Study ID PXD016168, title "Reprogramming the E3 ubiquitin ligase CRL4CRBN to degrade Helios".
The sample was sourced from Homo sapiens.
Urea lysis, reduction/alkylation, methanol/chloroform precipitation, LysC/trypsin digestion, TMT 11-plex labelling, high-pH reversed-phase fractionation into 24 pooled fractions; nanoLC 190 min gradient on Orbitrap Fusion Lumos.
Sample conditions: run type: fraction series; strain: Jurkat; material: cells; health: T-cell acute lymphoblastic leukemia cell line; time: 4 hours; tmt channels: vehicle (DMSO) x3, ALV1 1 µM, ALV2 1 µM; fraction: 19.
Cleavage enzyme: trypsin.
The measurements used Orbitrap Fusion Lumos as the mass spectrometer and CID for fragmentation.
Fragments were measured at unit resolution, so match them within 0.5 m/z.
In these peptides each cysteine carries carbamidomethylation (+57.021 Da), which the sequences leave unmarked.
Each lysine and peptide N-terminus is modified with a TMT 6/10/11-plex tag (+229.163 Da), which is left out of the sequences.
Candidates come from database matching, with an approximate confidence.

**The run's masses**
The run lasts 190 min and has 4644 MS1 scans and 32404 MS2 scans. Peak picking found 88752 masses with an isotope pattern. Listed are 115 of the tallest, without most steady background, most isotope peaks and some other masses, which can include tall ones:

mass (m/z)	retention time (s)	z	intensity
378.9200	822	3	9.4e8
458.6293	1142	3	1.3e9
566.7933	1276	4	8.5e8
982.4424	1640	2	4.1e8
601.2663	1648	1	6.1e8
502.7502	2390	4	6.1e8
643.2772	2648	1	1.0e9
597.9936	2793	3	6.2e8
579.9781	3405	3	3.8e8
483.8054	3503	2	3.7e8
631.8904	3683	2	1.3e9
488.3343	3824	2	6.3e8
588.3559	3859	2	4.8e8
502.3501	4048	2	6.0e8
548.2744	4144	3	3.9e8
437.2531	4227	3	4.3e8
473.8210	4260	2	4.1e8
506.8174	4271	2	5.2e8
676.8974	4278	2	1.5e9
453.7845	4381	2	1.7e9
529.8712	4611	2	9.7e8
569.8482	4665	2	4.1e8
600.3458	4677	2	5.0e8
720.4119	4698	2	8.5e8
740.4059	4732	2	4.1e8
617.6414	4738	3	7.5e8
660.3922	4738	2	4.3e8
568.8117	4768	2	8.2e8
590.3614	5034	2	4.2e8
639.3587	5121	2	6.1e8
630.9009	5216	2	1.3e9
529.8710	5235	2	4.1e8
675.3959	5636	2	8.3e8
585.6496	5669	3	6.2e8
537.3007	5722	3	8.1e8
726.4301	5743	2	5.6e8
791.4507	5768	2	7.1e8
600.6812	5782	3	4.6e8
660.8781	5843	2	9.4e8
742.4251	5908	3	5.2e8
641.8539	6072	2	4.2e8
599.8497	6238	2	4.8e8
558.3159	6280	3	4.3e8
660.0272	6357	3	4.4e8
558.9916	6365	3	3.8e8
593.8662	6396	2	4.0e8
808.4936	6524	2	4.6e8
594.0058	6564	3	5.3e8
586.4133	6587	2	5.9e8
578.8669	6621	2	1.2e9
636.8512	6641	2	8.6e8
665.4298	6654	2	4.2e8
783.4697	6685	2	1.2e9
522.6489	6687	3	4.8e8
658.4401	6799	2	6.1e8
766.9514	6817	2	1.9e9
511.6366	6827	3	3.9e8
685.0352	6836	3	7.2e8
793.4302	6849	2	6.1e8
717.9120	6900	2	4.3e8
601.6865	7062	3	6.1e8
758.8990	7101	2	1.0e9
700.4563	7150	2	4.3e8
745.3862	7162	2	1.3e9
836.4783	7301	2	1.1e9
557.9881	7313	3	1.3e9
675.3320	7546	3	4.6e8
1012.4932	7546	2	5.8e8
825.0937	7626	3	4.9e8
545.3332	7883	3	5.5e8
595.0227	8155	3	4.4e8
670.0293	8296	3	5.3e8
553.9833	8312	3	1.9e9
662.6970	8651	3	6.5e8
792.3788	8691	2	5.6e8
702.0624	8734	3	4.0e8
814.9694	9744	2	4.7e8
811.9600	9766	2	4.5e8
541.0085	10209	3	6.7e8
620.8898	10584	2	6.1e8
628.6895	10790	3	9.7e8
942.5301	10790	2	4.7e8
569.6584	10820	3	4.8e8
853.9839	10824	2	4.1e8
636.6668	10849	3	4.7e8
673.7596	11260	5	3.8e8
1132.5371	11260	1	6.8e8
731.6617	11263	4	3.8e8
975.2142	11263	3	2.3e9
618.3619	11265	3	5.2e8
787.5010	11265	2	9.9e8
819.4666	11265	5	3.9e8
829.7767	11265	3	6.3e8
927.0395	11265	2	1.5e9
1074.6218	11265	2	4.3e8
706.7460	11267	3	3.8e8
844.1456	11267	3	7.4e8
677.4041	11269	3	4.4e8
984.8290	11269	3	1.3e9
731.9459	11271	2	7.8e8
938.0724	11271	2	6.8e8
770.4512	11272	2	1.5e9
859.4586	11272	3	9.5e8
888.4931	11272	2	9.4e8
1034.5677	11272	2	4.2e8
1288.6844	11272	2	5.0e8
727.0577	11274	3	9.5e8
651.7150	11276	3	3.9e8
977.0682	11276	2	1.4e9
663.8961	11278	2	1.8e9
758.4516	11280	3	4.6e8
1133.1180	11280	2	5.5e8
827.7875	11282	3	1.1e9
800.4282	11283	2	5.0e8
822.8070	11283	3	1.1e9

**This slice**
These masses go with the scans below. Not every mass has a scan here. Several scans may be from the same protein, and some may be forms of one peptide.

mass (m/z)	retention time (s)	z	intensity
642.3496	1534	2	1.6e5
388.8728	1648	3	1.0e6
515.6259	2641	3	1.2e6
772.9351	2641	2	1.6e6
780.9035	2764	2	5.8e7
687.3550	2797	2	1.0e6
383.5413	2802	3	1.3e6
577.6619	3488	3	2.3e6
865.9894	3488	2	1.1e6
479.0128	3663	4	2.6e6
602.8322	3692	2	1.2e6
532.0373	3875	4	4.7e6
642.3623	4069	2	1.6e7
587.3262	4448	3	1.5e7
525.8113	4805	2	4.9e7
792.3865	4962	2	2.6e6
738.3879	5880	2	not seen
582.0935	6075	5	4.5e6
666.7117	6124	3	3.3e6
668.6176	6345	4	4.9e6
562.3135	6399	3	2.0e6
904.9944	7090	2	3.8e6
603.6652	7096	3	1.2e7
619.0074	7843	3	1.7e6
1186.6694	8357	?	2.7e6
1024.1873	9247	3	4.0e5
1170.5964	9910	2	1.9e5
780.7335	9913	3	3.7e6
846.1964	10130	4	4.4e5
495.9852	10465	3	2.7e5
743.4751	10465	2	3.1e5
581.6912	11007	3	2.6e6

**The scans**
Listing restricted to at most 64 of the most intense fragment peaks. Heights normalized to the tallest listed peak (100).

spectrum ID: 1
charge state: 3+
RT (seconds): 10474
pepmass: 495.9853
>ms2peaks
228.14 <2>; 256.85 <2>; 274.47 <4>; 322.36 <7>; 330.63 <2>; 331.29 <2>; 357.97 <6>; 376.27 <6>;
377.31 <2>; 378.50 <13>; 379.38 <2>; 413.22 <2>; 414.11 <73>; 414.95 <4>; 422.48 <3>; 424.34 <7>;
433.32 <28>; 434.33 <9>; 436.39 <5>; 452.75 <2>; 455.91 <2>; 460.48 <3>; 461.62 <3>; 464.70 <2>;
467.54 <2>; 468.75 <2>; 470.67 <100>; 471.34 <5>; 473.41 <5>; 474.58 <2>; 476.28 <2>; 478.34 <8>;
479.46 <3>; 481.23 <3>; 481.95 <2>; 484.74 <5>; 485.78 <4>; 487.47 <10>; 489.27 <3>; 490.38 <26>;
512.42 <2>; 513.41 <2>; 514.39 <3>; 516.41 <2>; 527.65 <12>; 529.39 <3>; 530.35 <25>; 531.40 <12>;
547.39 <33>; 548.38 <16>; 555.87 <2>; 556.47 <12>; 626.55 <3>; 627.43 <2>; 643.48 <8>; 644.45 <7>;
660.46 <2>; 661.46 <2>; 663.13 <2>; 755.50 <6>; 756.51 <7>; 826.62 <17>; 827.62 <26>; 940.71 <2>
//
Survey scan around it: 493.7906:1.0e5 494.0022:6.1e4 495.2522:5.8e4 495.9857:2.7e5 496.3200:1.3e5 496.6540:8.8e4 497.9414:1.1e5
Peak identities: y1 +K at 376.27 | y2 +G at 433.32 | y3 +N at 547.39 | b4 at 626.55 | b5 +E at 755.50 | b5(2+) at 378.50 | b6 +A at 826.62 | b6(2+) at 414.11 | b7(2+) +L at 470.67 | b9(2+) +NG at 555.87 | y3-H2O at 529.39 | y3-NH3 at 530.35 | y4-NH3 at 643.48 | parent-H2O(3+) at 490.38 | y1 M+1 at 377.31 | y2 M+1 at 434.33
Match: LAIVEALNGK - high, 99%
Protein: Parkinson disease protein 7 (PARK7, Q99497)

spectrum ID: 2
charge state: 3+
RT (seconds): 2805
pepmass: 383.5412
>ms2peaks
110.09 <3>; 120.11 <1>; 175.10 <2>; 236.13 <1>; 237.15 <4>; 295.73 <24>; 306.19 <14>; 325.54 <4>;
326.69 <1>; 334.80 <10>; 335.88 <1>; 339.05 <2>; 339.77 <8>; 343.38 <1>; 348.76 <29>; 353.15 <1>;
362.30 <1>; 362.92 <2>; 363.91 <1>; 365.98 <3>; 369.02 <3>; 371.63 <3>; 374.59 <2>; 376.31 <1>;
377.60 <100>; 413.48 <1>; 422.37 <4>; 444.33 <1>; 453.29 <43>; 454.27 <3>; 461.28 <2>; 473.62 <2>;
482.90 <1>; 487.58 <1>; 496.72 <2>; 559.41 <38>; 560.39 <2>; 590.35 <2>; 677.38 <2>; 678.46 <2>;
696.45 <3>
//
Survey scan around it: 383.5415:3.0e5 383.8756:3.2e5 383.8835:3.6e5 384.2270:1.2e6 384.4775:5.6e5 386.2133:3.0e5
Peak identities: y1 +R at 175.10 | y2 +M at 306.19 | y3 +F at 453.29 | y4 +H at 590.35 | y4(2+) at 295.73 | b3 +ITD at 559.41 | b4 +H at 696.45 | b4(2+) at 348.76 | b5(2+) +F at 422.37 | b4-H2O(2+) at 339.77 | parent-H2O(3+) at 377.60 | imm(H) at 110.09 | y3 M+1 at 454.27 | b3 M+1 at 560.39
Match: ITDHFMR - high, 99%
Protein: Poly(ADP-ribose) glycohydrolase (PARG, Q86W56)

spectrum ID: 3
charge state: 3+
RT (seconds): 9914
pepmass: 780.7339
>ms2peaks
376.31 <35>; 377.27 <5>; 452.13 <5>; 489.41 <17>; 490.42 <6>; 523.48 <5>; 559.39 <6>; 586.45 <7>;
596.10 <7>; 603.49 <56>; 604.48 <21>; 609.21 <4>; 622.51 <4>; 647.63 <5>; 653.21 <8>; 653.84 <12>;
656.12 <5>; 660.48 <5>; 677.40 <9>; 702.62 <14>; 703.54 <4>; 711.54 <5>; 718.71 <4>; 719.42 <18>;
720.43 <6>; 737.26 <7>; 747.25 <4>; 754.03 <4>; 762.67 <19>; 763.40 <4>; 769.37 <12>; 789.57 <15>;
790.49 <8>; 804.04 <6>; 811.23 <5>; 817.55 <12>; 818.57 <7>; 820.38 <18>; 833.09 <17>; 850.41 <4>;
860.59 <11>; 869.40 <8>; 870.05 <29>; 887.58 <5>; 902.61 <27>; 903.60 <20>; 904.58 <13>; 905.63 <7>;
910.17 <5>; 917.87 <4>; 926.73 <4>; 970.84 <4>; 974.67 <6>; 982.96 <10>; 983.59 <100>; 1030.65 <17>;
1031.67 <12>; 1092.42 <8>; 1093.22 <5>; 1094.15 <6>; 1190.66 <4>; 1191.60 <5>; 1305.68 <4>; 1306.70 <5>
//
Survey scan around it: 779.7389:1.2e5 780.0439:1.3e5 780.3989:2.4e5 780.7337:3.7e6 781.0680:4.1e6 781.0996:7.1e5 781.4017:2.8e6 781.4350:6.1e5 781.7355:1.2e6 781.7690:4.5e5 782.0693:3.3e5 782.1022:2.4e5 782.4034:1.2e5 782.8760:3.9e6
Peak identities: y1 +K at 376.31 | y2 +L at 489.41 | y3 +N at 603.49 | y4 +V at 702.62 | y5 +D at 817.55 | y6 +S at 904.58 | y9(2+) +CDM at 656.12 | b3 +TDL at 559.39 | b4 +T at 660.48 | b5 +E at 789.57 | b6 +I at 902.61 | b7 +Q at 1030.65 | b8 +C at 1190.66 | b9 +D at 1305.68 | b11(2+) +MS at 762.67 | b15(2+) at 982.96 | y3-NH3 at 586.45 | y6-NH3 at 887.58 | b13-H2O(2+) at 860.59 | y1 M+1 at 377.27 | y2 M+1 at 490.42 | y3 M+1 at 604.48 | y4 M+1 at 703.54 | b5 M+1 at 790.49 | y5 M+1 at 818.57 | b6 M+1 at 903.60 | y6 M+1 at 905.63 | b7 M+1 at 1031.67
Match: TDLTEIQCDMSDVNLK - high, 99%
Protein: a variant or close relative of Microtubule-actin cross-linking factor 1, isoforms 1/2/3/4/5 (MACF1, Q9UPN3)

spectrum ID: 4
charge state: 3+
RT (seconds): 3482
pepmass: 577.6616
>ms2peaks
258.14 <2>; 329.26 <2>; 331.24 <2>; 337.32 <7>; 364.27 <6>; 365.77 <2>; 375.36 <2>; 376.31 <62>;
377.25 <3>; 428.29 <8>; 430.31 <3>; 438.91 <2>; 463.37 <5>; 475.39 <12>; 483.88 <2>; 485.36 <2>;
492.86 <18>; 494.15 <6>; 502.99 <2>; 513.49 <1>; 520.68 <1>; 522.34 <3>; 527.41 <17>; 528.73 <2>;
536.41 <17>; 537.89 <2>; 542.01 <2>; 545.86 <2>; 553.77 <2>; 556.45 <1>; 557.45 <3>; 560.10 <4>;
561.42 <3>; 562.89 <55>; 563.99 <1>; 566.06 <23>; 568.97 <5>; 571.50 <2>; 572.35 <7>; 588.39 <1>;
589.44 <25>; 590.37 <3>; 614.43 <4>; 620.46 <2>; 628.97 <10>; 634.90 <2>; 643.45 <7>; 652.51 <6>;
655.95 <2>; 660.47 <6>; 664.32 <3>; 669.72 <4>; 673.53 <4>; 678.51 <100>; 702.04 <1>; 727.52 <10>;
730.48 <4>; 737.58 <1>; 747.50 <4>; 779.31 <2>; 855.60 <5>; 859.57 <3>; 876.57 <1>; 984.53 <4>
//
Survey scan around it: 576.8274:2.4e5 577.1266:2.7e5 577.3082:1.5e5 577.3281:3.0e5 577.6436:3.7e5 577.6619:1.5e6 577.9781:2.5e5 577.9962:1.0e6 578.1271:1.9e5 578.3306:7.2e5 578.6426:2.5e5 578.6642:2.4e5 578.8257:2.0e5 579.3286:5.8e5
Peak identities: y1 +K at 376.31 | y2 +V at 475.39 | y3 +N at 589.44 | y4 +A at 660.47 | y5 +S at 747.50 | y6 +E at 876.57 | y10(2+) at 652.51 | b1 +T at 331.24 | b3 +PE at 557.45 | b4 +G at 614.43 | b5 +L at 727.52 | b6 +Q at 855.60 | b7 +E at 984.53 | b7(2+) at 492.86 | b8(2+) +S at 536.41 | b10(2+) +AN at 628.97 | b11(2+) +V at 678.51 | y5-NH3 at 730.48 | b8-H2O(2+) at 527.41 | b9-H2O(2+) at 562.89 | y1 M+1 at 377.25 | y3 M+1 at 590.37
Match: TPEGLQESANVK - high, 99%
Protein: Microtubule-actin cross-linking factor 1, isoforms 1/2/3/4/5 (MACF1, Q9UPN3)

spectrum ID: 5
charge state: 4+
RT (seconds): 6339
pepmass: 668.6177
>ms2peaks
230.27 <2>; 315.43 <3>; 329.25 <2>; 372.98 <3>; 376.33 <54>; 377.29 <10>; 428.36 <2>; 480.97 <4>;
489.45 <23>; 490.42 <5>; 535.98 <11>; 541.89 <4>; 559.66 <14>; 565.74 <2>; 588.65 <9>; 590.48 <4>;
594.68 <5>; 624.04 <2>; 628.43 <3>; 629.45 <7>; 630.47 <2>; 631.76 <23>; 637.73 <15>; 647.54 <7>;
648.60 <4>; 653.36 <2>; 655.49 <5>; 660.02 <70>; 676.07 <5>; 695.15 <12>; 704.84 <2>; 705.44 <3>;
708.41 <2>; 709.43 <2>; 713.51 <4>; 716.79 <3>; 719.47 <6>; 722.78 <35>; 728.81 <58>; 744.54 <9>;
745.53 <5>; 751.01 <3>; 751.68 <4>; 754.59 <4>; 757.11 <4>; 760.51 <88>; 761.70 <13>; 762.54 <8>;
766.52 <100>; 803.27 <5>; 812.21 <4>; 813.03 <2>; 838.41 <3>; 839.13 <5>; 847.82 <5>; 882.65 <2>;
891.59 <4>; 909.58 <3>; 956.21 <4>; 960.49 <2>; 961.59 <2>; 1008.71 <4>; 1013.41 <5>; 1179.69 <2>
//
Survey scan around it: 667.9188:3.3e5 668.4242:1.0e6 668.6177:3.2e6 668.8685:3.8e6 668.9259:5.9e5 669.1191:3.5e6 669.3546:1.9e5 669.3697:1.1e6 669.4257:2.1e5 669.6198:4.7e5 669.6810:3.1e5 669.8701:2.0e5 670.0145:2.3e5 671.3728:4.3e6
Peak identities: y1 +K at 376.33 | y2 +L at 489.45 | y3 +T at 590.48 | y4 +G at 647.54 | y6 +ED at 891.59 | b13(2+) at 812.21 | b14(2+) +A at 847.82 | b16(3+) +SE at 637.73 | b18(3+) +DG at 695.15 | b19(3+) +T at 728.81 | b20(3+) +L at 766.52 | y4-H2O at 629.45 | y5-H2O at 744.54 | y7-H2O at 960.49 | b15-H2O(3+) at 588.65 | y1 M+1 at 377.29 | y2 M+1 at 490.42
Match: SLAFHHSQSALLTASEDGTLK - high, 99%
Protein: Striatin-4 (STRN4, Q9NRL3)

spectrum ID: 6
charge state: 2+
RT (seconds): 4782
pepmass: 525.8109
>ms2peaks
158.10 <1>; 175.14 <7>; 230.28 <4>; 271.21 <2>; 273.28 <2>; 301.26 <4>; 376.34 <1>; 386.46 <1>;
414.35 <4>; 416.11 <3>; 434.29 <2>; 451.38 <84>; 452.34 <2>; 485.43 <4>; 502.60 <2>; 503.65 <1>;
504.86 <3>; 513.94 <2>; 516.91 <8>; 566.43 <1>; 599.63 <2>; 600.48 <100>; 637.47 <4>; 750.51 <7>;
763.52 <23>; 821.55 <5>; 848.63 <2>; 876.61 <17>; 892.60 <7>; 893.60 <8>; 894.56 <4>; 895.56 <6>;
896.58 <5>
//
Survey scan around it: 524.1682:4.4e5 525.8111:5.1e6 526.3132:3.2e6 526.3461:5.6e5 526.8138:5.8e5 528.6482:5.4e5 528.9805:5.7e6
Peak identities: y1 +R at 175.14 | y3 +YI at 451.38 | y5 +AD at 637.47 | y6 +L at 750.51 | b1 +A at 301.26 | b2 +L at 414.35 | b3 +A at 485.43 | b4 +D at 600.48 | b5 +Y at 763.52 | b6 +I at 876.61 | a1 at 273.28 | parent-H2O(2+) at 516.91 | y3 M+1 at 452.34
Match: ALADYIR - low, 50%; or AIADYLR - low, 50%
Leucine and isoleucine cannot be told apart here.
Protein: Endoplasmic reticulum resident protein 44 (ERP44, Q9BS26) (or a close relative)

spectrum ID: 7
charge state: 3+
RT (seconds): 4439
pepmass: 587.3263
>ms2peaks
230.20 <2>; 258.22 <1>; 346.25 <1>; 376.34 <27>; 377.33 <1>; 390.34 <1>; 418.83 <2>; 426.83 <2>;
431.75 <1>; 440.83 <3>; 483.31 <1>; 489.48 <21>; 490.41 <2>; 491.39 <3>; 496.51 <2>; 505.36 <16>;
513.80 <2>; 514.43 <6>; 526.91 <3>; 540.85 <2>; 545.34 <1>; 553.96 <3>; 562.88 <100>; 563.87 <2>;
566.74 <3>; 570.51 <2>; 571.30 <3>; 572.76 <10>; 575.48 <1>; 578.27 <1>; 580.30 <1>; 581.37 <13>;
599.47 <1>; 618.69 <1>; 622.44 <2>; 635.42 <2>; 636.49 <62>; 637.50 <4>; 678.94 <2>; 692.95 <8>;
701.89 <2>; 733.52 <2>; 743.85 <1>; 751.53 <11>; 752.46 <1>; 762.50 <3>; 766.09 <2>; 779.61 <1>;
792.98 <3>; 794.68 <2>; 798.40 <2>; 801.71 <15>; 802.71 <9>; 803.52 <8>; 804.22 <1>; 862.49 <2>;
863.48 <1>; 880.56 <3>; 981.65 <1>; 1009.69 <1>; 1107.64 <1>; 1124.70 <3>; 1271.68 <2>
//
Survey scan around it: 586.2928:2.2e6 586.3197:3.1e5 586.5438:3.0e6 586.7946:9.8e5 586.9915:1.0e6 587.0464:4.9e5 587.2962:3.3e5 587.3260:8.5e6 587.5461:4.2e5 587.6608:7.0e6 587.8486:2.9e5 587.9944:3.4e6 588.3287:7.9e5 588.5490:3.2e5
Peak identities: y1 +K at 376.34 | y2 +I at 489.48 | y3 +F at 636.49 | y4 +D at 751.53 | y6 +TE at 981.65 | y6(2+) at 491.39 | y7(2+) +Y at 572.76 | b6(2+) at 505.36 | b7 +D at 1124.70 | b7(2+) at 562.88 | b8 +F at 1271.68 | b9(2+) +I at 692.95 | y9-H2O(2+) at 678.94 | b4-NH3 at 762.50 | b7-H2O(2+) at 553.96 | parent-H2O(3+) at 581.37 | y1 M+1 at 377.33 | y2 M+1 at 490.41 | y3 M+1 at 637.50 | y4 M+1 at 752.46
Match: RETYTEDFIK - high, 99%
Protein: Small ribosomal subunit protein uS9m (MRPS9, P82933)

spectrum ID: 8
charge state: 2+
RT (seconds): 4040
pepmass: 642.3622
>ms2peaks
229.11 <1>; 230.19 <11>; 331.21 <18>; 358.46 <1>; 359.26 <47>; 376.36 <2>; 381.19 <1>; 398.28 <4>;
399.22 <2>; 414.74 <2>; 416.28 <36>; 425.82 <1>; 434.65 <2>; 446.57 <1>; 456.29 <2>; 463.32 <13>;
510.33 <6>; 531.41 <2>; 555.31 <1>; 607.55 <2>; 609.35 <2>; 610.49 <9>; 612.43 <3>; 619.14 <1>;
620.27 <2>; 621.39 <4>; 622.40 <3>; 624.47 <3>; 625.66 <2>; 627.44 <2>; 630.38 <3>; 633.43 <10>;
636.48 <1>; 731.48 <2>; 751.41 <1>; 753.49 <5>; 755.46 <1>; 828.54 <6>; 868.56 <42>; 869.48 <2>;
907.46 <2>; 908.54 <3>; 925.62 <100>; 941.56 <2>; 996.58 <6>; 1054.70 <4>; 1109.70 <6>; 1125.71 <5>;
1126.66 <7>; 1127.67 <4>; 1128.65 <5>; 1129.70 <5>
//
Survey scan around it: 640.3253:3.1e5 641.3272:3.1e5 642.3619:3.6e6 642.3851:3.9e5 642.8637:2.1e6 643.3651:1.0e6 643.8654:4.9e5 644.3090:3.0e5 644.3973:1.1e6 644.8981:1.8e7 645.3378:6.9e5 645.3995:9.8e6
Peak identities: y3 +QLR at 416.28 | y4 +D at 531.41 | y6 +SL at 731.48 | y7 +P at 828.54 | y8 +P at 925.62 | y8(2+) at 463.32 | b1 +E at 359.26 | b2 +P at 456.29 | b5 +PSL at 753.49 | b6 +D at 868.56 | b7 +Q at 996.58 | b8 +L at 1109.70 | y3-H2O at 398.28 | y8-NH3 at 908.54 | a1 at 331.21 | a4 at 612.43 | parent-H2O(2+) at 633.43 | b6 M+1 at 869.48
Match: EPPSLDQLR - high, 99%
Protein: Leukocyte receptor cluster member 1 (LENG1, Q96BZ8)

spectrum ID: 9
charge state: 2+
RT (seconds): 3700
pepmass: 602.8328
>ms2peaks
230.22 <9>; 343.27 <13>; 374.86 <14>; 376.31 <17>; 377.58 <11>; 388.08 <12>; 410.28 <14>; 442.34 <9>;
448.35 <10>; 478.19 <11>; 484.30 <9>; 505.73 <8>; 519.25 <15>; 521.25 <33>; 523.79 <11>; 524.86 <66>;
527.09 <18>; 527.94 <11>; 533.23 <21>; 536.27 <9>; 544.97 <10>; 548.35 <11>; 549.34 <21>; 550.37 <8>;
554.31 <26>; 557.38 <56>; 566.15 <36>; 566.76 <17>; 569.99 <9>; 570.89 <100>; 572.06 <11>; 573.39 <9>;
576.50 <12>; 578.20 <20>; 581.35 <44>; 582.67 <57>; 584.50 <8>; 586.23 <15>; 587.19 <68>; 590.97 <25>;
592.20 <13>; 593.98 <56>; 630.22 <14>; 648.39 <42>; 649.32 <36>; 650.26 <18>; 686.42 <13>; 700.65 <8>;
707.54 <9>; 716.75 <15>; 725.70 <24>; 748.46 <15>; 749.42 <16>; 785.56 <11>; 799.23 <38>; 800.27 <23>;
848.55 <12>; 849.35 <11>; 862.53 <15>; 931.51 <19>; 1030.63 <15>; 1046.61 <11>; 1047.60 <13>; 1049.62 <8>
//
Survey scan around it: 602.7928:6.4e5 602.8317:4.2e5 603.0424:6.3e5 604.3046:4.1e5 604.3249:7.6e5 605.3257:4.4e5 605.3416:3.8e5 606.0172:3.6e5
Peak identities: y4 at 519.25 | y5 +E at 648.39 | y7 +VD at 862.53 | b1 +L at 343.27 | b2 +V at 442.34 | b3 +D at 557.38 | b4 +E at 686.42 | b6 +NM at 931.51 | b7 +V at 1030.63 | parent-H2O(2+) at 593.98
Match: LVDENMVR - high, 99%
Protein: Microtubule-actin cross-linking factor 1, isoforms 1/2/3/4/5 (MACF1, Q9UPN3)

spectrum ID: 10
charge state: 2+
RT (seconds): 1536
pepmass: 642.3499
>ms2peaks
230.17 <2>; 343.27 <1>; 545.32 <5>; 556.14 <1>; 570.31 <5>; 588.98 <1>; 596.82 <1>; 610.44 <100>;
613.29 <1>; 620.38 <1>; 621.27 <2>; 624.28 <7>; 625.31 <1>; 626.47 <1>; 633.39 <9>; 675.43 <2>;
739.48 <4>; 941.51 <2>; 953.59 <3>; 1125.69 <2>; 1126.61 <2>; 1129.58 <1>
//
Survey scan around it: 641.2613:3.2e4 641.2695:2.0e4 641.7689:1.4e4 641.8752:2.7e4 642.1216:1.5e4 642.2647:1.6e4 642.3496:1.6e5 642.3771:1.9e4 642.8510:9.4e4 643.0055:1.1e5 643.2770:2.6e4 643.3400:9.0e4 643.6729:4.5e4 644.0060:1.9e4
Peak identities: y3 +M[+15.9949]SK at 610.44 | y4 +E at 739.48 | b1 +I at 343.27 | b3 +SD at 545.32 | parent-H2O(2+) at 633.39
Match: ISDEM[+15.9949]SK - fairly high, 95%
Protein: Short transient receptor potential channel 4-associated protein (TRPC4AP, Q8TEL6) (or a close relative)

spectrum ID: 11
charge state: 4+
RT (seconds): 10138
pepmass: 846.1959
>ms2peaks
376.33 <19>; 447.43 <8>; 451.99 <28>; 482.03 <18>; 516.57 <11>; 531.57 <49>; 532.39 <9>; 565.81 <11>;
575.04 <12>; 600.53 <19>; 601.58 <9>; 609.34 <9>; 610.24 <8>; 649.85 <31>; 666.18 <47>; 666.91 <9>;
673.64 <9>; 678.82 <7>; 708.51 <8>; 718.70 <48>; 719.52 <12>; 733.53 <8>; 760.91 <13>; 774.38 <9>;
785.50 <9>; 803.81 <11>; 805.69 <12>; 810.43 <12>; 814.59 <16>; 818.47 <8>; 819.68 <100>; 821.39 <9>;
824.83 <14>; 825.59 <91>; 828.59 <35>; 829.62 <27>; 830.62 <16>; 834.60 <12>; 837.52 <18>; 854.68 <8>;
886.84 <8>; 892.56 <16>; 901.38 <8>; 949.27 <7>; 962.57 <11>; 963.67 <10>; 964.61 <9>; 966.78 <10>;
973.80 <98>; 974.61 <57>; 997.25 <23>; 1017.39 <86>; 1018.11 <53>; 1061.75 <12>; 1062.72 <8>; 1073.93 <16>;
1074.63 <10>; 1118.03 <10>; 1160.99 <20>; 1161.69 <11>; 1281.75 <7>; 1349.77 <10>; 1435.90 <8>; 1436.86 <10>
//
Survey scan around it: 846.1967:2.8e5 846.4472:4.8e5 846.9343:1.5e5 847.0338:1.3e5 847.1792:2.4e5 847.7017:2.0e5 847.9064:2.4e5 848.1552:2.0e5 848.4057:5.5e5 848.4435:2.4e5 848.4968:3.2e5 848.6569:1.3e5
Peak identities: no assignments
Match: not identified

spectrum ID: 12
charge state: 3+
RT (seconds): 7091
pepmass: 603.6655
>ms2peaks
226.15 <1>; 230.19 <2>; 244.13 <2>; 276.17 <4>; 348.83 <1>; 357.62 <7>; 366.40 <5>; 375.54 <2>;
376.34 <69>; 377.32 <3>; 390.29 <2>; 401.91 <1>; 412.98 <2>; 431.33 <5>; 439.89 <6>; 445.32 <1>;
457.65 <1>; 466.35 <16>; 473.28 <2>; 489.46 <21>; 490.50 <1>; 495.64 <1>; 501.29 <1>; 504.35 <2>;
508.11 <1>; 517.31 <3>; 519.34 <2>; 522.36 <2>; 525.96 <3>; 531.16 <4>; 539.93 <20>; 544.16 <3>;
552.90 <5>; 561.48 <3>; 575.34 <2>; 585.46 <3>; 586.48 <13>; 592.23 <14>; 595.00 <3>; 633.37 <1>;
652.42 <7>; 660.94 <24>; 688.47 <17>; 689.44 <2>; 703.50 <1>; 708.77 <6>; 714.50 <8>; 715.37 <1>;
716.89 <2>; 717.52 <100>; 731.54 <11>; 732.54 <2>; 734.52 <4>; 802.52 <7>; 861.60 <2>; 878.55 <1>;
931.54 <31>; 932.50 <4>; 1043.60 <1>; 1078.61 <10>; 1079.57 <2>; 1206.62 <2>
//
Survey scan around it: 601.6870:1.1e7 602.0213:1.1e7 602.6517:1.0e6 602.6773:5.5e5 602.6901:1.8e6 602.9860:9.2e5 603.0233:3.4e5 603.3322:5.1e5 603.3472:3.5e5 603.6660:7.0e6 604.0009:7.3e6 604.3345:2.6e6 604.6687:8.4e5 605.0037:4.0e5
Peak identities: y1 +K at 376.34 | y2 +L at 489.46 | y4 +QN at 731.54 | y4(2+) at 366.40 | y5 +F at 878.55 | y5(2+) at 439.89 | y7(2+) +NE at 561.48 | b4 at 688.47 | b5 +N at 802.52 | b6 +E at 931.54 | b6(2+) at 466.35 | b7 +F at 1078.61 | b7(2+) at 539.93 | b8 +Q at 1206.62 | b9(2+) +N at 660.94 | b10(2+) +L at 717.52 | y3-H2O at 585.46 | y3-NH3 at 586.48 | y4-NH3 at 714.50 | b8-H2O(2+) at 595.00 | y1 M+1 at 377.32 | y2 M+1 at 490.50 | b4 M+1 at 689.44 | y4-NH3 M+1 at 715.37 | y4 M+1 at 732.54 | b6 M+1 at 932.50 | b7 M+1 at 1079.57
Match: EDTINEFQNLK - high, 99%
Protein: Kinesin-like protein KIF20B (KIF20B, Q96Q89)

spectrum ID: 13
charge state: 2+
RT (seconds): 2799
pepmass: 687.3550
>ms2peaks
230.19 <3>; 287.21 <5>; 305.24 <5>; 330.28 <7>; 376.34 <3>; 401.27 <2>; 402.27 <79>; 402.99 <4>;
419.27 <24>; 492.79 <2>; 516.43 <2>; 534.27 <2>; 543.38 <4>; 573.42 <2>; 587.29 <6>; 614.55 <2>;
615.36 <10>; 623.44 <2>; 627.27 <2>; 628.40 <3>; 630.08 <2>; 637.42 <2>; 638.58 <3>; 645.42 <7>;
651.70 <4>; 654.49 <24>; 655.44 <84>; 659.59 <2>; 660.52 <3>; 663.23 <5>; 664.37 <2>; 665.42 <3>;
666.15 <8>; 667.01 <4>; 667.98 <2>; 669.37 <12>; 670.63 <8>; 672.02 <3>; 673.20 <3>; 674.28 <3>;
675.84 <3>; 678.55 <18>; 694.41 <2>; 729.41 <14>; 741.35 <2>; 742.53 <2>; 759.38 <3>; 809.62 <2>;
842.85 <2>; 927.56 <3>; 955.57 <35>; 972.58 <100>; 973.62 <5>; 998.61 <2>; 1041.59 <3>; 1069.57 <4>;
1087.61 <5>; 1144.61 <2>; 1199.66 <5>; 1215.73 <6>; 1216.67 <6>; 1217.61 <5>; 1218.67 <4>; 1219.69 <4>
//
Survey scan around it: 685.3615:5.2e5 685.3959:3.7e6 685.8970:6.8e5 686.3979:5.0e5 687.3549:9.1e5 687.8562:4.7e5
Peak identities: y3 +PFR at 419.27 | y5 +PE at 645.42 | y6 +N at 759.38 | y9 +GGV at 972.58 | y10 +N[+0.9840] at 1087.61 | b1 +G at 287.21 | b2 +N[+0.9840] at 402.27 | b4 +GG at 516.43 | b5 +V at 615.36 | b6 +N at 729.41 | b8 +PE at 955.57 | b10 +PF at 1199.66 | y2-NH3 at 305.24 | y3-H2O at 401.27 | y5-NH3 at 628.40 | y10-H2O at 1069.57 | a8 at 927.56 | parent-H2O(2+) at 678.55 | y9 M+1 at 973.62
Match: GN[+0.9840]GGVNPEPFR - high, 98%
Protein: Microtubule-actin cross-linking factor 1, isoforms 1/2/3/4/5 (MACF1, Q9UPN3)

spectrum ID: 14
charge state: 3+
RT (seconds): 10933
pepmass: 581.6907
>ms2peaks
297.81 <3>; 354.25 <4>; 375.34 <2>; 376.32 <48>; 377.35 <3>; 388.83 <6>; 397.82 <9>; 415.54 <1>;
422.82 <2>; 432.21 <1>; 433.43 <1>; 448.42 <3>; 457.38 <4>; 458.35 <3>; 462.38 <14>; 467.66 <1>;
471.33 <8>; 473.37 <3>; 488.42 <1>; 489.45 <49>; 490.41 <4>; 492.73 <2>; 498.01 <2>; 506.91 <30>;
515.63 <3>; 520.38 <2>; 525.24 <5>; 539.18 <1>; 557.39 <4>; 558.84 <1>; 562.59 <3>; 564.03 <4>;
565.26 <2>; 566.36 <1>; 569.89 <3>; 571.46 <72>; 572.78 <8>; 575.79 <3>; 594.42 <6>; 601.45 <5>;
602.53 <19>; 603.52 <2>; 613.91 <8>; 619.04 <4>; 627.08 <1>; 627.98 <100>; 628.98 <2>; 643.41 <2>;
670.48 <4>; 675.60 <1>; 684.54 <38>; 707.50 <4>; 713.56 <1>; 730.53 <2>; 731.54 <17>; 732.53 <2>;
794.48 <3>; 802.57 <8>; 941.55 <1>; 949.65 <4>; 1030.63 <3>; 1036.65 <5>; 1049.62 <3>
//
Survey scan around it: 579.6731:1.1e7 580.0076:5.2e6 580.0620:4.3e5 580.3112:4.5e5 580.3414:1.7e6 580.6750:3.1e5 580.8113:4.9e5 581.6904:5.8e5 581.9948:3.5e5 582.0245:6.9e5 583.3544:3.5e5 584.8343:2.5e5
Peak identities: y1 +K at 376.32 | y2 +L at 489.45 | y3 +L at 602.53 | y4 +E at 731.54 | y5 +A at 802.57 | y6 +F at 949.65 | y7 +S at 1036.65 | b2 +LN at 457.38 | b3 +H at 594.42 | b3(2+) at 297.81 | b4 +L at 707.50 | b4(2+) at 354.25 | b5 +S at 794.48 | b5(2+) at 397.82 | b6 +F at 941.55 | b7(2+) +A at 506.91 | b8(2+) +E at 571.46 | b9(2+) +L at 627.98 | b10(2+) +L at 684.54 | b5-H2O(2+) at 388.83 | b6-H2O(2+) at 462.38 | y1 M+1 at 377.35 | y2 M+1 at 490.41 | y3 M+1 at 603.52 | y4 M+1 at 732.53
Match: LNHLSFAELLK - high, 99%
Protein: Trafficking protein particle complex subunit 8 (TRAPPC8, Q9Y2L5)

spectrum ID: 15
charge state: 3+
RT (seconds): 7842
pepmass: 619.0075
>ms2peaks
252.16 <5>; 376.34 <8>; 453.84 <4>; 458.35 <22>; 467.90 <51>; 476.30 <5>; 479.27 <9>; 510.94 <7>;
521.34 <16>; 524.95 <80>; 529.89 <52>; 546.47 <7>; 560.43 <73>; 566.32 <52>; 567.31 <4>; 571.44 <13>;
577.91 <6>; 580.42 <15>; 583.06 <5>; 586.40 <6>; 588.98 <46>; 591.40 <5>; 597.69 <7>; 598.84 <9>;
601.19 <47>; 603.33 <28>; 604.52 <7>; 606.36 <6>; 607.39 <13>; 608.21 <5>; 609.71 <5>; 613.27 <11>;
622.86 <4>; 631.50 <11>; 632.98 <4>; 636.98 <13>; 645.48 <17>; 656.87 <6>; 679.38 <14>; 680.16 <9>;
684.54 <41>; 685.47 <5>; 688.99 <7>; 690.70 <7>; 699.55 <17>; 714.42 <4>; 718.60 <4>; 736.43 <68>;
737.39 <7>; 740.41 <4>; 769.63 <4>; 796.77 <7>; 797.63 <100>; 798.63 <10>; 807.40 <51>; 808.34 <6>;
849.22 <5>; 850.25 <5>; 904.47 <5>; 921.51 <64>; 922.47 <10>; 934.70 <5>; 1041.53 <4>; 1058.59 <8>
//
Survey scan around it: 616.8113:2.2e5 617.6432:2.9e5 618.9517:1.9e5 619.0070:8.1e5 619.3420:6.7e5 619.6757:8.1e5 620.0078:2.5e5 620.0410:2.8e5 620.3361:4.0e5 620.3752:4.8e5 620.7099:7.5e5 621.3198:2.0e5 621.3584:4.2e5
Peak identities: y4 at 479.27 | y5 +S at 566.32 | y6 +I at 679.38 | y7 +G at 736.43 | y8 +A at 807.40 | y9 +N at 921.51 | y10 +H at 1058.59 | y10(2+) at 529.89 | y11(2+) +I at 586.40 | y13(2+) +IL at 699.55 | b2 +LD at 458.35 | b3 +I at 571.44 | b4 +L at 684.54 | b5 +I at 797.63 | b6 +H at 934.70 | b6(2+) at 467.90 | b7(2+) +N at 524.95 | b8(2+) +A at 560.43 | b9(2+) +G at 588.98 | b10(2+) +I at 645.48 | b11(2+) +S at 688.99 | y9-NH3 at 904.47 | y10-NH3 at 1041.53 | a5 at 769.63 | parent-H2O(3+) at 613.27 | y5 M+1 at 567.31 | b4 M+1 at 685.47 | y7 M+1 at 737.39 | b5 M+1 at 798.63 | y8 M+1 at 808.34 | y9 M+1 at 922.47
Match: LDILIHNAGISSCGR - high, 99%
Protein: Dehydrogenase/reductase SDR family member 13 (DHRS13, Q6UX07)

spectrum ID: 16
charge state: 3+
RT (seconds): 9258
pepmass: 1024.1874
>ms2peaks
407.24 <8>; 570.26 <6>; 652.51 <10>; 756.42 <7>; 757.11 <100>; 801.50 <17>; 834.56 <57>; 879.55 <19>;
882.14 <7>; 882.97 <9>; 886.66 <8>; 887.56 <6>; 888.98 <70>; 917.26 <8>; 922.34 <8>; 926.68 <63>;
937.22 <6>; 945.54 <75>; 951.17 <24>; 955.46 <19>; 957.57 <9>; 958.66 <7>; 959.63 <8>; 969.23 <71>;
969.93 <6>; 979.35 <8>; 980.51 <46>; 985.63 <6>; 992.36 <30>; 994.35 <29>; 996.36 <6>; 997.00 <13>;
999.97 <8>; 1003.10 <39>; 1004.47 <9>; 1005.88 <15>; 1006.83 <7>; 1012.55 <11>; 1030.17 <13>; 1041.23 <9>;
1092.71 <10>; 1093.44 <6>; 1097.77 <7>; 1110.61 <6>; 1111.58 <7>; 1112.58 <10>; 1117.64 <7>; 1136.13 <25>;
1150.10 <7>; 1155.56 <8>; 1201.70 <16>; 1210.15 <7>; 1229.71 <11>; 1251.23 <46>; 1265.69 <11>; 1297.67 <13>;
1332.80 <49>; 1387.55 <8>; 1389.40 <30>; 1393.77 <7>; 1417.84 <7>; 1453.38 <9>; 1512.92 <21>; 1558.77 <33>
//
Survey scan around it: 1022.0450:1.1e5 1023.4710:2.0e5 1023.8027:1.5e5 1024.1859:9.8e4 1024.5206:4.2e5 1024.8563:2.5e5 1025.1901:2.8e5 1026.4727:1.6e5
Peak identities: y4 at 407.24 | y5 +Y at 570.26 | y9 at 1012.55 | y15 at 1558.77 | y20(2+) at 1210.15 | b4 at 652.51 | b6 +NI at 879.55 | b7 +I at 992.36 | b8 +Y at 1155.56 | b9 +K at 1512.92 | b9(2+) at 757.11 | b13(2+) at 951.17 | b15(2+) +SA at 1030.17 | b17(2+) +PD at 1136.13 | b19(2+) +MV at 1251.23 | b19(3+) at 834.56 | b20(2+) +Y at 1332.80 | b20(3+) at 888.98 | b21(2+) +L at 1389.40 | b21(3+) at 926.68 | b22(2+) +G at 1417.84 | b22(3+) at 945.54 | b23(2+) +A at 1453.38 | b23(3+) at 969.23 | b14-H2O(2+) at 985.63 | b12(2+) or b20-H2O(3+) at 882.97 | y9-H2O or b14(2+) at 994.35
Match: YSGDNIIYKPPGHSAPDMVYLGAM[+15.9949] - high, 99%
Protein: Endoplasmic reticulum resident protein 44 (ERP44, Q9BS26)

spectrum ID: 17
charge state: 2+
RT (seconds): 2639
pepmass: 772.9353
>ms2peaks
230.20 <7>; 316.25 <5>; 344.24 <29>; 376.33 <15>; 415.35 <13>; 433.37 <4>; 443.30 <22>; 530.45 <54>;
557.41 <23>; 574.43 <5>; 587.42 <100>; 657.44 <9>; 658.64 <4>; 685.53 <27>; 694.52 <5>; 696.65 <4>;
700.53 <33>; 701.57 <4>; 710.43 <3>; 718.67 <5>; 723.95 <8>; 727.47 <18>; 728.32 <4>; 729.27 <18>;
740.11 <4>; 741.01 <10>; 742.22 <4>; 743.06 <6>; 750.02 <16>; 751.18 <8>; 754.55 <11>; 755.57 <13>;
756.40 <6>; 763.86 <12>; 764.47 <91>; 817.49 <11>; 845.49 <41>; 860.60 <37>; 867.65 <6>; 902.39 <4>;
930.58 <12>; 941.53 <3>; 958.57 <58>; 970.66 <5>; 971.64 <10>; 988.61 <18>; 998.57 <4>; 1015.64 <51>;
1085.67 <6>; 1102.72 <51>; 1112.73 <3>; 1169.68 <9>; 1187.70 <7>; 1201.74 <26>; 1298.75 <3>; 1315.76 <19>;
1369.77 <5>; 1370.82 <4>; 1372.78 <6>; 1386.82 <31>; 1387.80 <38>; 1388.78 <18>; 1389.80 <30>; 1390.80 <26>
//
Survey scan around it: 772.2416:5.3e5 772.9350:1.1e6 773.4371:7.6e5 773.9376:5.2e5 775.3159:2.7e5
Peak identities: y1 +K at 376.33 | y2 +G at 433.37 | y3 +P at 530.45 | y4 +G at 587.42 | y5 +L at 700.53 | y6 +C at 860.60 | y7 +Q at 988.61 | y8 +N at 1102.72 | y9 +V at 1201.74 | b1 +N at 344.24 | b2 +V at 443.30 | b3 +N at 557.41 | b4 +Q at 685.53 | b5 +C at 845.49 | b6 +L at 958.57 | b7 +G at 1015.64 | b8 +P at 1112.73 | b9 +G at 1169.68 | y7-H2O at 970.66 | y7-NH3 at 971.64 | y8-NH3 at 1085.67 | b6-NH3 at 941.53 | b7-NH3 at 998.57 | a1 at 316.25 | a4 at 657.44 | a5 at 817.49 | a6 at 930.58 | a2 or y2-H2O at 415.35 | parent-H2O(2+) at 763.86 | y5 M+1 at 701.57
Match: NVNQCLGPGK - high, 99%
Protein: Very low-density lipoprotein receptor (VLDLR, P98155)

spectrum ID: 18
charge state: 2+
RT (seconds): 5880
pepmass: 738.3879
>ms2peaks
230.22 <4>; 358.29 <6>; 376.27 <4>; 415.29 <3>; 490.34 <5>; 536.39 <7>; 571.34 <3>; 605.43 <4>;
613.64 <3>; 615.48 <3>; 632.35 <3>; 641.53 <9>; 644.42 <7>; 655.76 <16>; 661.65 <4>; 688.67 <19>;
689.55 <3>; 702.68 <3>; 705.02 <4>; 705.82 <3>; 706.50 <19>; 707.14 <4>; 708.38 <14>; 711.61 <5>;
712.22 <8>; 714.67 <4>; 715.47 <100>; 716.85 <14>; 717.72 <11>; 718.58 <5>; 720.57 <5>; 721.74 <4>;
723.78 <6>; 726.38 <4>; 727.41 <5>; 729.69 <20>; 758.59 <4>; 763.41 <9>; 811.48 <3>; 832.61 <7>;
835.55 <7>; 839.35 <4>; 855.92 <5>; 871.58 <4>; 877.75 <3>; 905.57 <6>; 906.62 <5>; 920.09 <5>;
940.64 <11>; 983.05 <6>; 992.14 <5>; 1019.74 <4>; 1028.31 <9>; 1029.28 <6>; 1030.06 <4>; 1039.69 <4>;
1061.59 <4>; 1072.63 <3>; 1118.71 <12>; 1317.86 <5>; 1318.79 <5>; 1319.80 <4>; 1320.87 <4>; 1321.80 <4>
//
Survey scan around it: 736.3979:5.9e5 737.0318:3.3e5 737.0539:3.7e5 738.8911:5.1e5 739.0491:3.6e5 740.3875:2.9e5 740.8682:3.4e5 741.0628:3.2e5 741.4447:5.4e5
Peak identities: no assignments
Match: unidentified

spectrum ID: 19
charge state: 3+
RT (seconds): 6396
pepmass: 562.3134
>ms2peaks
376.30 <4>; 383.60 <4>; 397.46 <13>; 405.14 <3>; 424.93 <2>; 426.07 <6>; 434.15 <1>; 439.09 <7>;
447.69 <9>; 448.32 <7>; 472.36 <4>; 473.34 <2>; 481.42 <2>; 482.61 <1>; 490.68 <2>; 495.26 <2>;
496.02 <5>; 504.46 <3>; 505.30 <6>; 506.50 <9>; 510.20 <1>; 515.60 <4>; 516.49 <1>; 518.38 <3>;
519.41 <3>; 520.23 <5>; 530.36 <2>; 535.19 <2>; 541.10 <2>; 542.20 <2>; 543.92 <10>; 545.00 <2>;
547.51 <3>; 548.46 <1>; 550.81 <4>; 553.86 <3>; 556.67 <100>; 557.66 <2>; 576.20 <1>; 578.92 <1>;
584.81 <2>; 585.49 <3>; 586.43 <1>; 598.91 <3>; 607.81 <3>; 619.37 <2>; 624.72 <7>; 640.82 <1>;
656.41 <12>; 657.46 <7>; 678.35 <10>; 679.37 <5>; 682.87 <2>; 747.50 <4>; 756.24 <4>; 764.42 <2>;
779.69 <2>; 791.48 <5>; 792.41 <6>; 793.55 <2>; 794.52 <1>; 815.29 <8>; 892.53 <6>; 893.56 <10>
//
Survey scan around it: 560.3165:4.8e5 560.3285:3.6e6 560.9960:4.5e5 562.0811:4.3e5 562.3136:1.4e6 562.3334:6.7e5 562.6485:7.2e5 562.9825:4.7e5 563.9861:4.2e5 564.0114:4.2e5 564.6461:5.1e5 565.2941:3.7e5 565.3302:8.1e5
Peak identities: y4 at 518.38 | y5 +C at 678.35 | y6 +L at 791.48 | y7 +T at 892.53 | y9(2+) +AH at 550.81 | b2 +IE at 472.36 | b3 +I at 585.49 | b4 +A at 656.41 | b5(2+) +H at 397.46 | b6(2+) +T at 447.69 | b7(2+) +L at 504.46 | y8-H2O(2+) at 506.50 | parent-H2O(3+) at 556.67 | b3 M+1 at 586.43 | y5 M+1 at 679.37
Match: IEIAHTLCLTER - high, 99%
Protein: Homeobox protein Hox-B7 (HOXB7, P09629)

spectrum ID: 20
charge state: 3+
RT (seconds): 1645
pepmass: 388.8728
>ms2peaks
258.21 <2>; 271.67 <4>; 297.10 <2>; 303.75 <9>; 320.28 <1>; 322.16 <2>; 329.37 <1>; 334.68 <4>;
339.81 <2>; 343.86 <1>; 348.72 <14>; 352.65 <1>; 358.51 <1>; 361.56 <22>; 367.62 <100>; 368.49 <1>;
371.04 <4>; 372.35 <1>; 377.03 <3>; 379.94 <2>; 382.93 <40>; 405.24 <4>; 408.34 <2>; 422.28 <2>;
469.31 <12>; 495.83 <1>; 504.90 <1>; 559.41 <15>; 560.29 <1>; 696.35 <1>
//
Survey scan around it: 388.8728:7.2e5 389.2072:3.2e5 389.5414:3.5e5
Relative to scan 2, this peptide measures about 15.99 Da heavier. Recurring here: that scan's b3, b4(2+) and b5(2+). Shifted by that mass, divided by the ion's charge: that scan's y2 to 322.16, y3 to 469.31, y4(2+) to 303.75.
Peak identities: y2 +M[+15.9949]R at 322.16 | y3 +F at 469.31 | y4(2+) +H at 303.75 | y5(2+) +D at 361.56 | b3 +ITD at 559.41 | b4(2+) +H at 348.72 | b5(2+) +F at 422.28 | b4-H2O(2+) at 339.81 | parent-H2O(3+) at 382.93 | b3 M+1 at 560.29
Match: ITDHFM[+15.9949]R - high, 99%
Protein: Poly(ADP-ribose) glycohydrolase (PARG, Q86W56)

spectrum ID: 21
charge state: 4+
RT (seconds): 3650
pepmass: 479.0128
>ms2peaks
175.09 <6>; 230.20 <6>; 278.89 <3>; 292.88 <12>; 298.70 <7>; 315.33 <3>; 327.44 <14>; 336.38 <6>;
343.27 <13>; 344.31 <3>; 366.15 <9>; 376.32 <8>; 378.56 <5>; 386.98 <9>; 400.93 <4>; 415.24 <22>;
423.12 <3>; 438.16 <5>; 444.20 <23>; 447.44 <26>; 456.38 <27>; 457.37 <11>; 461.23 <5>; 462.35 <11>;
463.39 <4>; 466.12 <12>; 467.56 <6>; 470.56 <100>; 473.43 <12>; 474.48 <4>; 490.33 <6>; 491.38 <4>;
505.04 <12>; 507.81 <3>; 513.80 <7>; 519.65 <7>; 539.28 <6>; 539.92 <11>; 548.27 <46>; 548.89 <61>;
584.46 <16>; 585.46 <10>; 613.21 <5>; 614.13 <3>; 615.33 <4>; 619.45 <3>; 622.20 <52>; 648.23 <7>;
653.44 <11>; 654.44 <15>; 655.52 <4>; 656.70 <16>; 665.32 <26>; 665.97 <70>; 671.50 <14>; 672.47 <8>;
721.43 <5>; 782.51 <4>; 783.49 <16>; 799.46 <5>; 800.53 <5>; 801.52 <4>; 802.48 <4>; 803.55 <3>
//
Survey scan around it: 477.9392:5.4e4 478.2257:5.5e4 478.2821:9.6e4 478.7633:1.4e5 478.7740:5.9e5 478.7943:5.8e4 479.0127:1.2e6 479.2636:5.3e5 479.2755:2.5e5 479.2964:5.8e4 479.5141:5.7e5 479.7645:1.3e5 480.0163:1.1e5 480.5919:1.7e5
Peak identities: y1 +K at 376.32 | y2 +N at 490.33 | y3 +E at 619.45 | y5(2+) +HH at 447.44 | y6(2+) +D at 505.04 | y7(2+) +S at 548.27 | y7(3+) at 366.15 | y8(2+) +F at 622.20 | y8(3+) at 415.24 | y9(2+) +S at 665.32 | b1 +L at 343.27 | b2 +L at 456.38 | b3 +Q at 584.46 | b4 +S at 671.50 | y2-NH3 at 473.43 | b4-H2O at 653.44 | b4-NH3 at 654.44 | b5-H2O at 800.53 | a1 at 315.33 | y9(3+) or b6-H2O(2+) at 444.20 | b2 M+1 at 457.37 | y2-NH3 M+1 at 474.48 | b4-NH3 M+1 at 655.52 | b4 M+1 at 672.47
Match: LLQSFSDHHENK - high, 99%
Protein: Short transient receptor potential channel 4-associated protein (TRPC4AP, Q8TEL6)

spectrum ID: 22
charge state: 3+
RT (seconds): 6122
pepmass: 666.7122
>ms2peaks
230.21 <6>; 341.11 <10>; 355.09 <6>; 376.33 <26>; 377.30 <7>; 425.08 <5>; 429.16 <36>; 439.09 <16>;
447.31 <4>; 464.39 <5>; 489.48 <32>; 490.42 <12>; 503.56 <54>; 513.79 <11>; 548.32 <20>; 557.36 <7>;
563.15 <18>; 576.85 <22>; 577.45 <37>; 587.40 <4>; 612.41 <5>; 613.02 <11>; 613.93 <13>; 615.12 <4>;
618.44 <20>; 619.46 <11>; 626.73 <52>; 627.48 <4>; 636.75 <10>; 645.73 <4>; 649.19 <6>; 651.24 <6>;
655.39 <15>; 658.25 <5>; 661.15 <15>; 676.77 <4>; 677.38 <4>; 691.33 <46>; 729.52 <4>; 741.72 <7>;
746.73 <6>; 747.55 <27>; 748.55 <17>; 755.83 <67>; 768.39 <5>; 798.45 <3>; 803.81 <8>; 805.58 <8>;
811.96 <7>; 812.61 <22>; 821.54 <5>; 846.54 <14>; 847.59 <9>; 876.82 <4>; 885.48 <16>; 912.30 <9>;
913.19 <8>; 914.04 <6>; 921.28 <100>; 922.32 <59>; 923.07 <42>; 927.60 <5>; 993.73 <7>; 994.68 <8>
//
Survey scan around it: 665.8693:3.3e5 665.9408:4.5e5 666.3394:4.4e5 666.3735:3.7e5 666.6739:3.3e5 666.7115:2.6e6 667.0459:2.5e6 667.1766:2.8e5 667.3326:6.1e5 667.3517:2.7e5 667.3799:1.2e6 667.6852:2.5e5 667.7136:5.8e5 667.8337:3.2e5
Peak identities: y1 +K at 376.33 | y2 +I at 489.48 | y3 +E at 618.44 | y5 +VE at 846.54 | y6 +F at 993.73 | b3(2+) +CKE at 439.09 | b4(2+) +E at 503.56 | b5(2+) +F at 576.85 | b7(2+) +VE at 691.33 | b8(2+) +E at 755.83 | b9(2+) +I at 811.96 | y8(2+) or b6(2+) at 626.73 | y4 or b2 at 747.55 | parent-H2O(3+) at 661.15 | y1 M+1 at 377.30 | y2 M+1 at 490.42 | y3 M+1 at 619.46 | y5 M+1 at 847.59
Match: CKEEFVEEIK - high, 99%
Protein: Zinc finger MYND domain-containing protein 11 (ZMYND11, Q15326)

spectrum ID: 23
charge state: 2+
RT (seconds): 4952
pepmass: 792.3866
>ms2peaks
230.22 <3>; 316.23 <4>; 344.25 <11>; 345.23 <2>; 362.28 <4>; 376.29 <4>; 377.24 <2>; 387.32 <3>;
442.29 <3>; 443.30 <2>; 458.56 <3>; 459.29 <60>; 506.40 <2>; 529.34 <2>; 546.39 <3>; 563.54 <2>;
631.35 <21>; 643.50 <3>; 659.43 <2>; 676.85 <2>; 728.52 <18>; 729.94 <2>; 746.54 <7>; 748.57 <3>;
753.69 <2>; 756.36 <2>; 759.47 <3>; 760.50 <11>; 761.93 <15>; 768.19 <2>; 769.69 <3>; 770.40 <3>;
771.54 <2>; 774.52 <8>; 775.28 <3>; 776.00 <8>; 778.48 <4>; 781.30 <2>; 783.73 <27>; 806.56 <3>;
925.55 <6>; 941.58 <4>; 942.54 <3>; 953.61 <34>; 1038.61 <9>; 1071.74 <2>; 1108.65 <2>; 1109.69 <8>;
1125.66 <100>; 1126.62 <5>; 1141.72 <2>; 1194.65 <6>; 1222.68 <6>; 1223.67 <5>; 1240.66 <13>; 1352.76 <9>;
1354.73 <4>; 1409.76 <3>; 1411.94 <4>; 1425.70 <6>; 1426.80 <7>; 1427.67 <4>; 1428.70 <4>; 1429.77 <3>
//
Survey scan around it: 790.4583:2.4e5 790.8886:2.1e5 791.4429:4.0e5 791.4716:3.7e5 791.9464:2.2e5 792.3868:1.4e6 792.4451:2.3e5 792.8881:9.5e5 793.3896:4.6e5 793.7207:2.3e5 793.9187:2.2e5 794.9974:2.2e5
Peak identities: y5 at 546.39 | y6 +I at 659.43 | y7 +F at 806.56 | y8 +F at 953.61 | y10 +GD at 1125.66 | y11 +N[+0.9840] at 1240.66 | b2 +NN[+0.9840] at 459.29 | b4 +GD at 631.35 | b5 +F at 778.48 | b6 +F at 925.55 | b7 +I at 1038.61 | b8 +A at 1109.69 | b10 +NE at 1352.76 | b11 +G at 1409.76 | y5-NH3 at 529.34 | y11-H2O at 1222.68 | b2-NH3 at 442.29 | b5-H2O at 760.50 | a1 at 316.23 | b1 or y3-NH3 at 344.25 | parent-H2O(2+) at 783.73 | y10 M+1 at 1126.62
Match: NN[+0.9840]GDFFIANEGR - high, 99%
Protein: Microspherule protein 1 (MCRS1, Q96EZ8)

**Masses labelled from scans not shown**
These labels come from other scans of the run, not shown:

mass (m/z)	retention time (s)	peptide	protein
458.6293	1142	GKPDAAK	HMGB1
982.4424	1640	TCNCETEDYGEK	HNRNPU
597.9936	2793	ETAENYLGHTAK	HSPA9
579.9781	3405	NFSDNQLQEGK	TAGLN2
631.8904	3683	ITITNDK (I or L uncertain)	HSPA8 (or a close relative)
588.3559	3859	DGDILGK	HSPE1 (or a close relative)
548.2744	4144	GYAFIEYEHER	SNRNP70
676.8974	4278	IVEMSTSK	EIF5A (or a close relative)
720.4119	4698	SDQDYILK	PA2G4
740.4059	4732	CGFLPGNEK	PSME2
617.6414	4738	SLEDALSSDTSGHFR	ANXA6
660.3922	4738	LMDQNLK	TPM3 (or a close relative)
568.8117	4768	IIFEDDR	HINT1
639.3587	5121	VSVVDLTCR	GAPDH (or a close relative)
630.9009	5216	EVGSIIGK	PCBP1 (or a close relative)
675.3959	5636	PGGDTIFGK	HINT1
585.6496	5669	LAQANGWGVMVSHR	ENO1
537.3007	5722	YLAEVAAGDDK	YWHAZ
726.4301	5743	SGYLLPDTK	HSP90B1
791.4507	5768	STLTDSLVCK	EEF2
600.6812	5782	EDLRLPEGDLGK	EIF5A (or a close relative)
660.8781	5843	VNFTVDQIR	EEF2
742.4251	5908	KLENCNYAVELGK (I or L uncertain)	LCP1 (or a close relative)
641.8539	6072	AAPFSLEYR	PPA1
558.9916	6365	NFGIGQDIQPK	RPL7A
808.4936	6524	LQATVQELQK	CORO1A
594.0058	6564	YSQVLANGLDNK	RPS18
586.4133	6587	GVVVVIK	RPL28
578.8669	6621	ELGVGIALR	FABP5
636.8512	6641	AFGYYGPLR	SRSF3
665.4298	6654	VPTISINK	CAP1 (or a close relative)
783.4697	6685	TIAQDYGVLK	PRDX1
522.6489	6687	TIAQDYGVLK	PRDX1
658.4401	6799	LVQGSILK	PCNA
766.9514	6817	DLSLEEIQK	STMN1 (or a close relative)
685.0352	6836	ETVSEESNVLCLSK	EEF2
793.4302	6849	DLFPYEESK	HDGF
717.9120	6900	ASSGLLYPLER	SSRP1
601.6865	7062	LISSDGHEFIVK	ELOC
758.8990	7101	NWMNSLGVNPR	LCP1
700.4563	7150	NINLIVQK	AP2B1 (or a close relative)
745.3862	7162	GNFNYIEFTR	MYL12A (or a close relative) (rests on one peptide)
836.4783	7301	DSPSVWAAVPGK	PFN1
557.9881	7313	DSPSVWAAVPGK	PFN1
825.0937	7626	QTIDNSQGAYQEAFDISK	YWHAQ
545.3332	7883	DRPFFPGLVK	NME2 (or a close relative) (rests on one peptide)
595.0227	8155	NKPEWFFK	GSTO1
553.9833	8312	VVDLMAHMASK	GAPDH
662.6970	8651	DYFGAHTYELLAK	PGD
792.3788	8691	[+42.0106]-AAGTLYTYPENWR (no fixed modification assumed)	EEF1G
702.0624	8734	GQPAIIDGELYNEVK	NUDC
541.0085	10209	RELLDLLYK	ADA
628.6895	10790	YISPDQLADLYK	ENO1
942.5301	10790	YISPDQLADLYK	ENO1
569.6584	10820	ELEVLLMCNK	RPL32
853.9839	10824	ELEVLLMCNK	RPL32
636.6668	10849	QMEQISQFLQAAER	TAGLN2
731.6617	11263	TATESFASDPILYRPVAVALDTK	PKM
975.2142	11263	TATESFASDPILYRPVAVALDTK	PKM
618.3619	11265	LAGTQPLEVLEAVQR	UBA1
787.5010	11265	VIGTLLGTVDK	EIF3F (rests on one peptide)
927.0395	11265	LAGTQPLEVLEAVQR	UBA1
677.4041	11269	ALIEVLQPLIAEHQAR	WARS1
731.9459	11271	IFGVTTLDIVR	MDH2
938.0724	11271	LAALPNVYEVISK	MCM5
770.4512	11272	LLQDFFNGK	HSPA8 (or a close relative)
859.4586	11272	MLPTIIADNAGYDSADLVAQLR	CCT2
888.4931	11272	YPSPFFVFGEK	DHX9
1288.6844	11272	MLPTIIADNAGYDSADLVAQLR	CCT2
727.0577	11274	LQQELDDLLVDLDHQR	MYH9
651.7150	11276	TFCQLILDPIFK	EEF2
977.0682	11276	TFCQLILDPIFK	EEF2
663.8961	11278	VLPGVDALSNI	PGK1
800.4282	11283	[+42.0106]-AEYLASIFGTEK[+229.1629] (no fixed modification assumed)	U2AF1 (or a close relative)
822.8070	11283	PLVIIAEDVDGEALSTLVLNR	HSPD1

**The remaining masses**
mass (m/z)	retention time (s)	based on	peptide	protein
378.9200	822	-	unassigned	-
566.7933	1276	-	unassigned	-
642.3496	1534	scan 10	ISDEM[+15.9949]SK	TRPC4AP (or a close relative)
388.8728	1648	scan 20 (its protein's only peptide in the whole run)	ITDHFM[+15.9949]R	PARG (rests on one peptide)
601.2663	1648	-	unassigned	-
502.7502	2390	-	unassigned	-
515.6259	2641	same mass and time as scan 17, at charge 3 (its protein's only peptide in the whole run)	NVNQCLGPGK	VLDLR (rests on one peptide)
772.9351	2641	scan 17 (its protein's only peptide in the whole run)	NVNQCLGPGK	VLDLR (rests on one peptide)
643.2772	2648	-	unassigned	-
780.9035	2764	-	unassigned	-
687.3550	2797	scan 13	GN[+0.9840]GGVNPEPFR	MACF1
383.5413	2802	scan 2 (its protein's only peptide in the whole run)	ITDHFMR	PARG (rests on one peptide)
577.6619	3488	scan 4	TPEGLQESANVK	MACF1
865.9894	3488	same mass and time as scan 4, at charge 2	TPEGLQESANVK	MACF1
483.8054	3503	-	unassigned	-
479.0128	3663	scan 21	LLQSFSDHHENK	TRPC4AP
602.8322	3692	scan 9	LVDENMVR	MACF1
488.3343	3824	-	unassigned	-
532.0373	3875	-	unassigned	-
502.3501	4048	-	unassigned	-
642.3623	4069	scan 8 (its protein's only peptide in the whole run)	EPPSLDQLR	LENG1 (rests on one peptide)
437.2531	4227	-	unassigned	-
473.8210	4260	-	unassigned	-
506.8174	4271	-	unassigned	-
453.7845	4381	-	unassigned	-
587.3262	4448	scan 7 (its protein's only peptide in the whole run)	RETYTEDFIK	MRPS9 (rests on one peptide)
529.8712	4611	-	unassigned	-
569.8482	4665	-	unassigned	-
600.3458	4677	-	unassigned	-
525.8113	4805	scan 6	ALADYIR (I or L uncertain)	ERP44 (or a close relative)
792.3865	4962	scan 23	NN[+0.9840]GDFFIANEGR	MCRS1
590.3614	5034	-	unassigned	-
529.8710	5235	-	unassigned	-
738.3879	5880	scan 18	unassigned	-
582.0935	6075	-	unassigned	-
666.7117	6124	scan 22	CKEEFVEEIK	ZMYND11
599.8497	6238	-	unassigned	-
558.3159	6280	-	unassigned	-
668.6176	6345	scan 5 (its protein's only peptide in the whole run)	SLAFHHSQSALLTASEDGTLK	STRN4 (rests on one peptide)
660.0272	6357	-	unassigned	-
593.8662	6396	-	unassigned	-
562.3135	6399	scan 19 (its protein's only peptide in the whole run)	IEIAHTLCLTER	HOXB7 (rests on one peptide)
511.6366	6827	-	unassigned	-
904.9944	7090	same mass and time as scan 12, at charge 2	EDTINEFQNLK	KIF20B
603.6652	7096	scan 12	EDTINEFQNLK	KIF20B
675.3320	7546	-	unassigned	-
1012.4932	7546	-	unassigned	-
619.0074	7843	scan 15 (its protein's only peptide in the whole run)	LDILIHNAGISSCGR	DHRS13 (rests on one peptide)
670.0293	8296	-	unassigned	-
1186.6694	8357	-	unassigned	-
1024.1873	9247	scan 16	YSGDNIIYKPPGHSAPDMVYLGAM[+15.9949]	ERP44
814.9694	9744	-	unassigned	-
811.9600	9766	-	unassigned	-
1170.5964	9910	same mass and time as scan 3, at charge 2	TDLTEIQCDMSDVNLK	a variant or close relative of MACF1
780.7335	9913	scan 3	TDLTEIQCDMSDVNLK	a variant or close relative of MACF1
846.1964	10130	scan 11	unassigned	-
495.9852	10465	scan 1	LAIVEALNGK	PARK7
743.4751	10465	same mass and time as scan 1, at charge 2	LAIVEALNGK	PARK7
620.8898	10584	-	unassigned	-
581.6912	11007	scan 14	LNHLSFAELLK	TRAPPC8
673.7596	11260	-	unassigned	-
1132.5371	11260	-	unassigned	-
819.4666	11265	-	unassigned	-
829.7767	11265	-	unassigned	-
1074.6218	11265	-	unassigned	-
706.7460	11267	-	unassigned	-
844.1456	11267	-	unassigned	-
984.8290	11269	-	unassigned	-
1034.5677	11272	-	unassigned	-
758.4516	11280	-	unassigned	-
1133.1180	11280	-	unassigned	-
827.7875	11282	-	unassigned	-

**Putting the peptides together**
- Scans 3, 4, 9 and 13: 4 peptides of Microtubule-actin cross-linking factor 1, isoforms 1/2/3/4/5 (MACF1, Q9UPN3) or of its close relatives.
- Scans 6 and 16: 2 peptides of Endoplasmic reticulum resident protein 44 (ERP44, Q9BS26). These scans cover residues 131-137 and 204-227 of its 406 residues. 1 of the peptides could also come from a close relative.
- Scans 10 and 21: 2 peptides of Short transient receptor potential channel 4-associated protein (TRPC4AP, Q8TEL6). These scans cover residues 158-164 and 461-472 of its 797 residues. 1 of the peptides could also come from a close relative.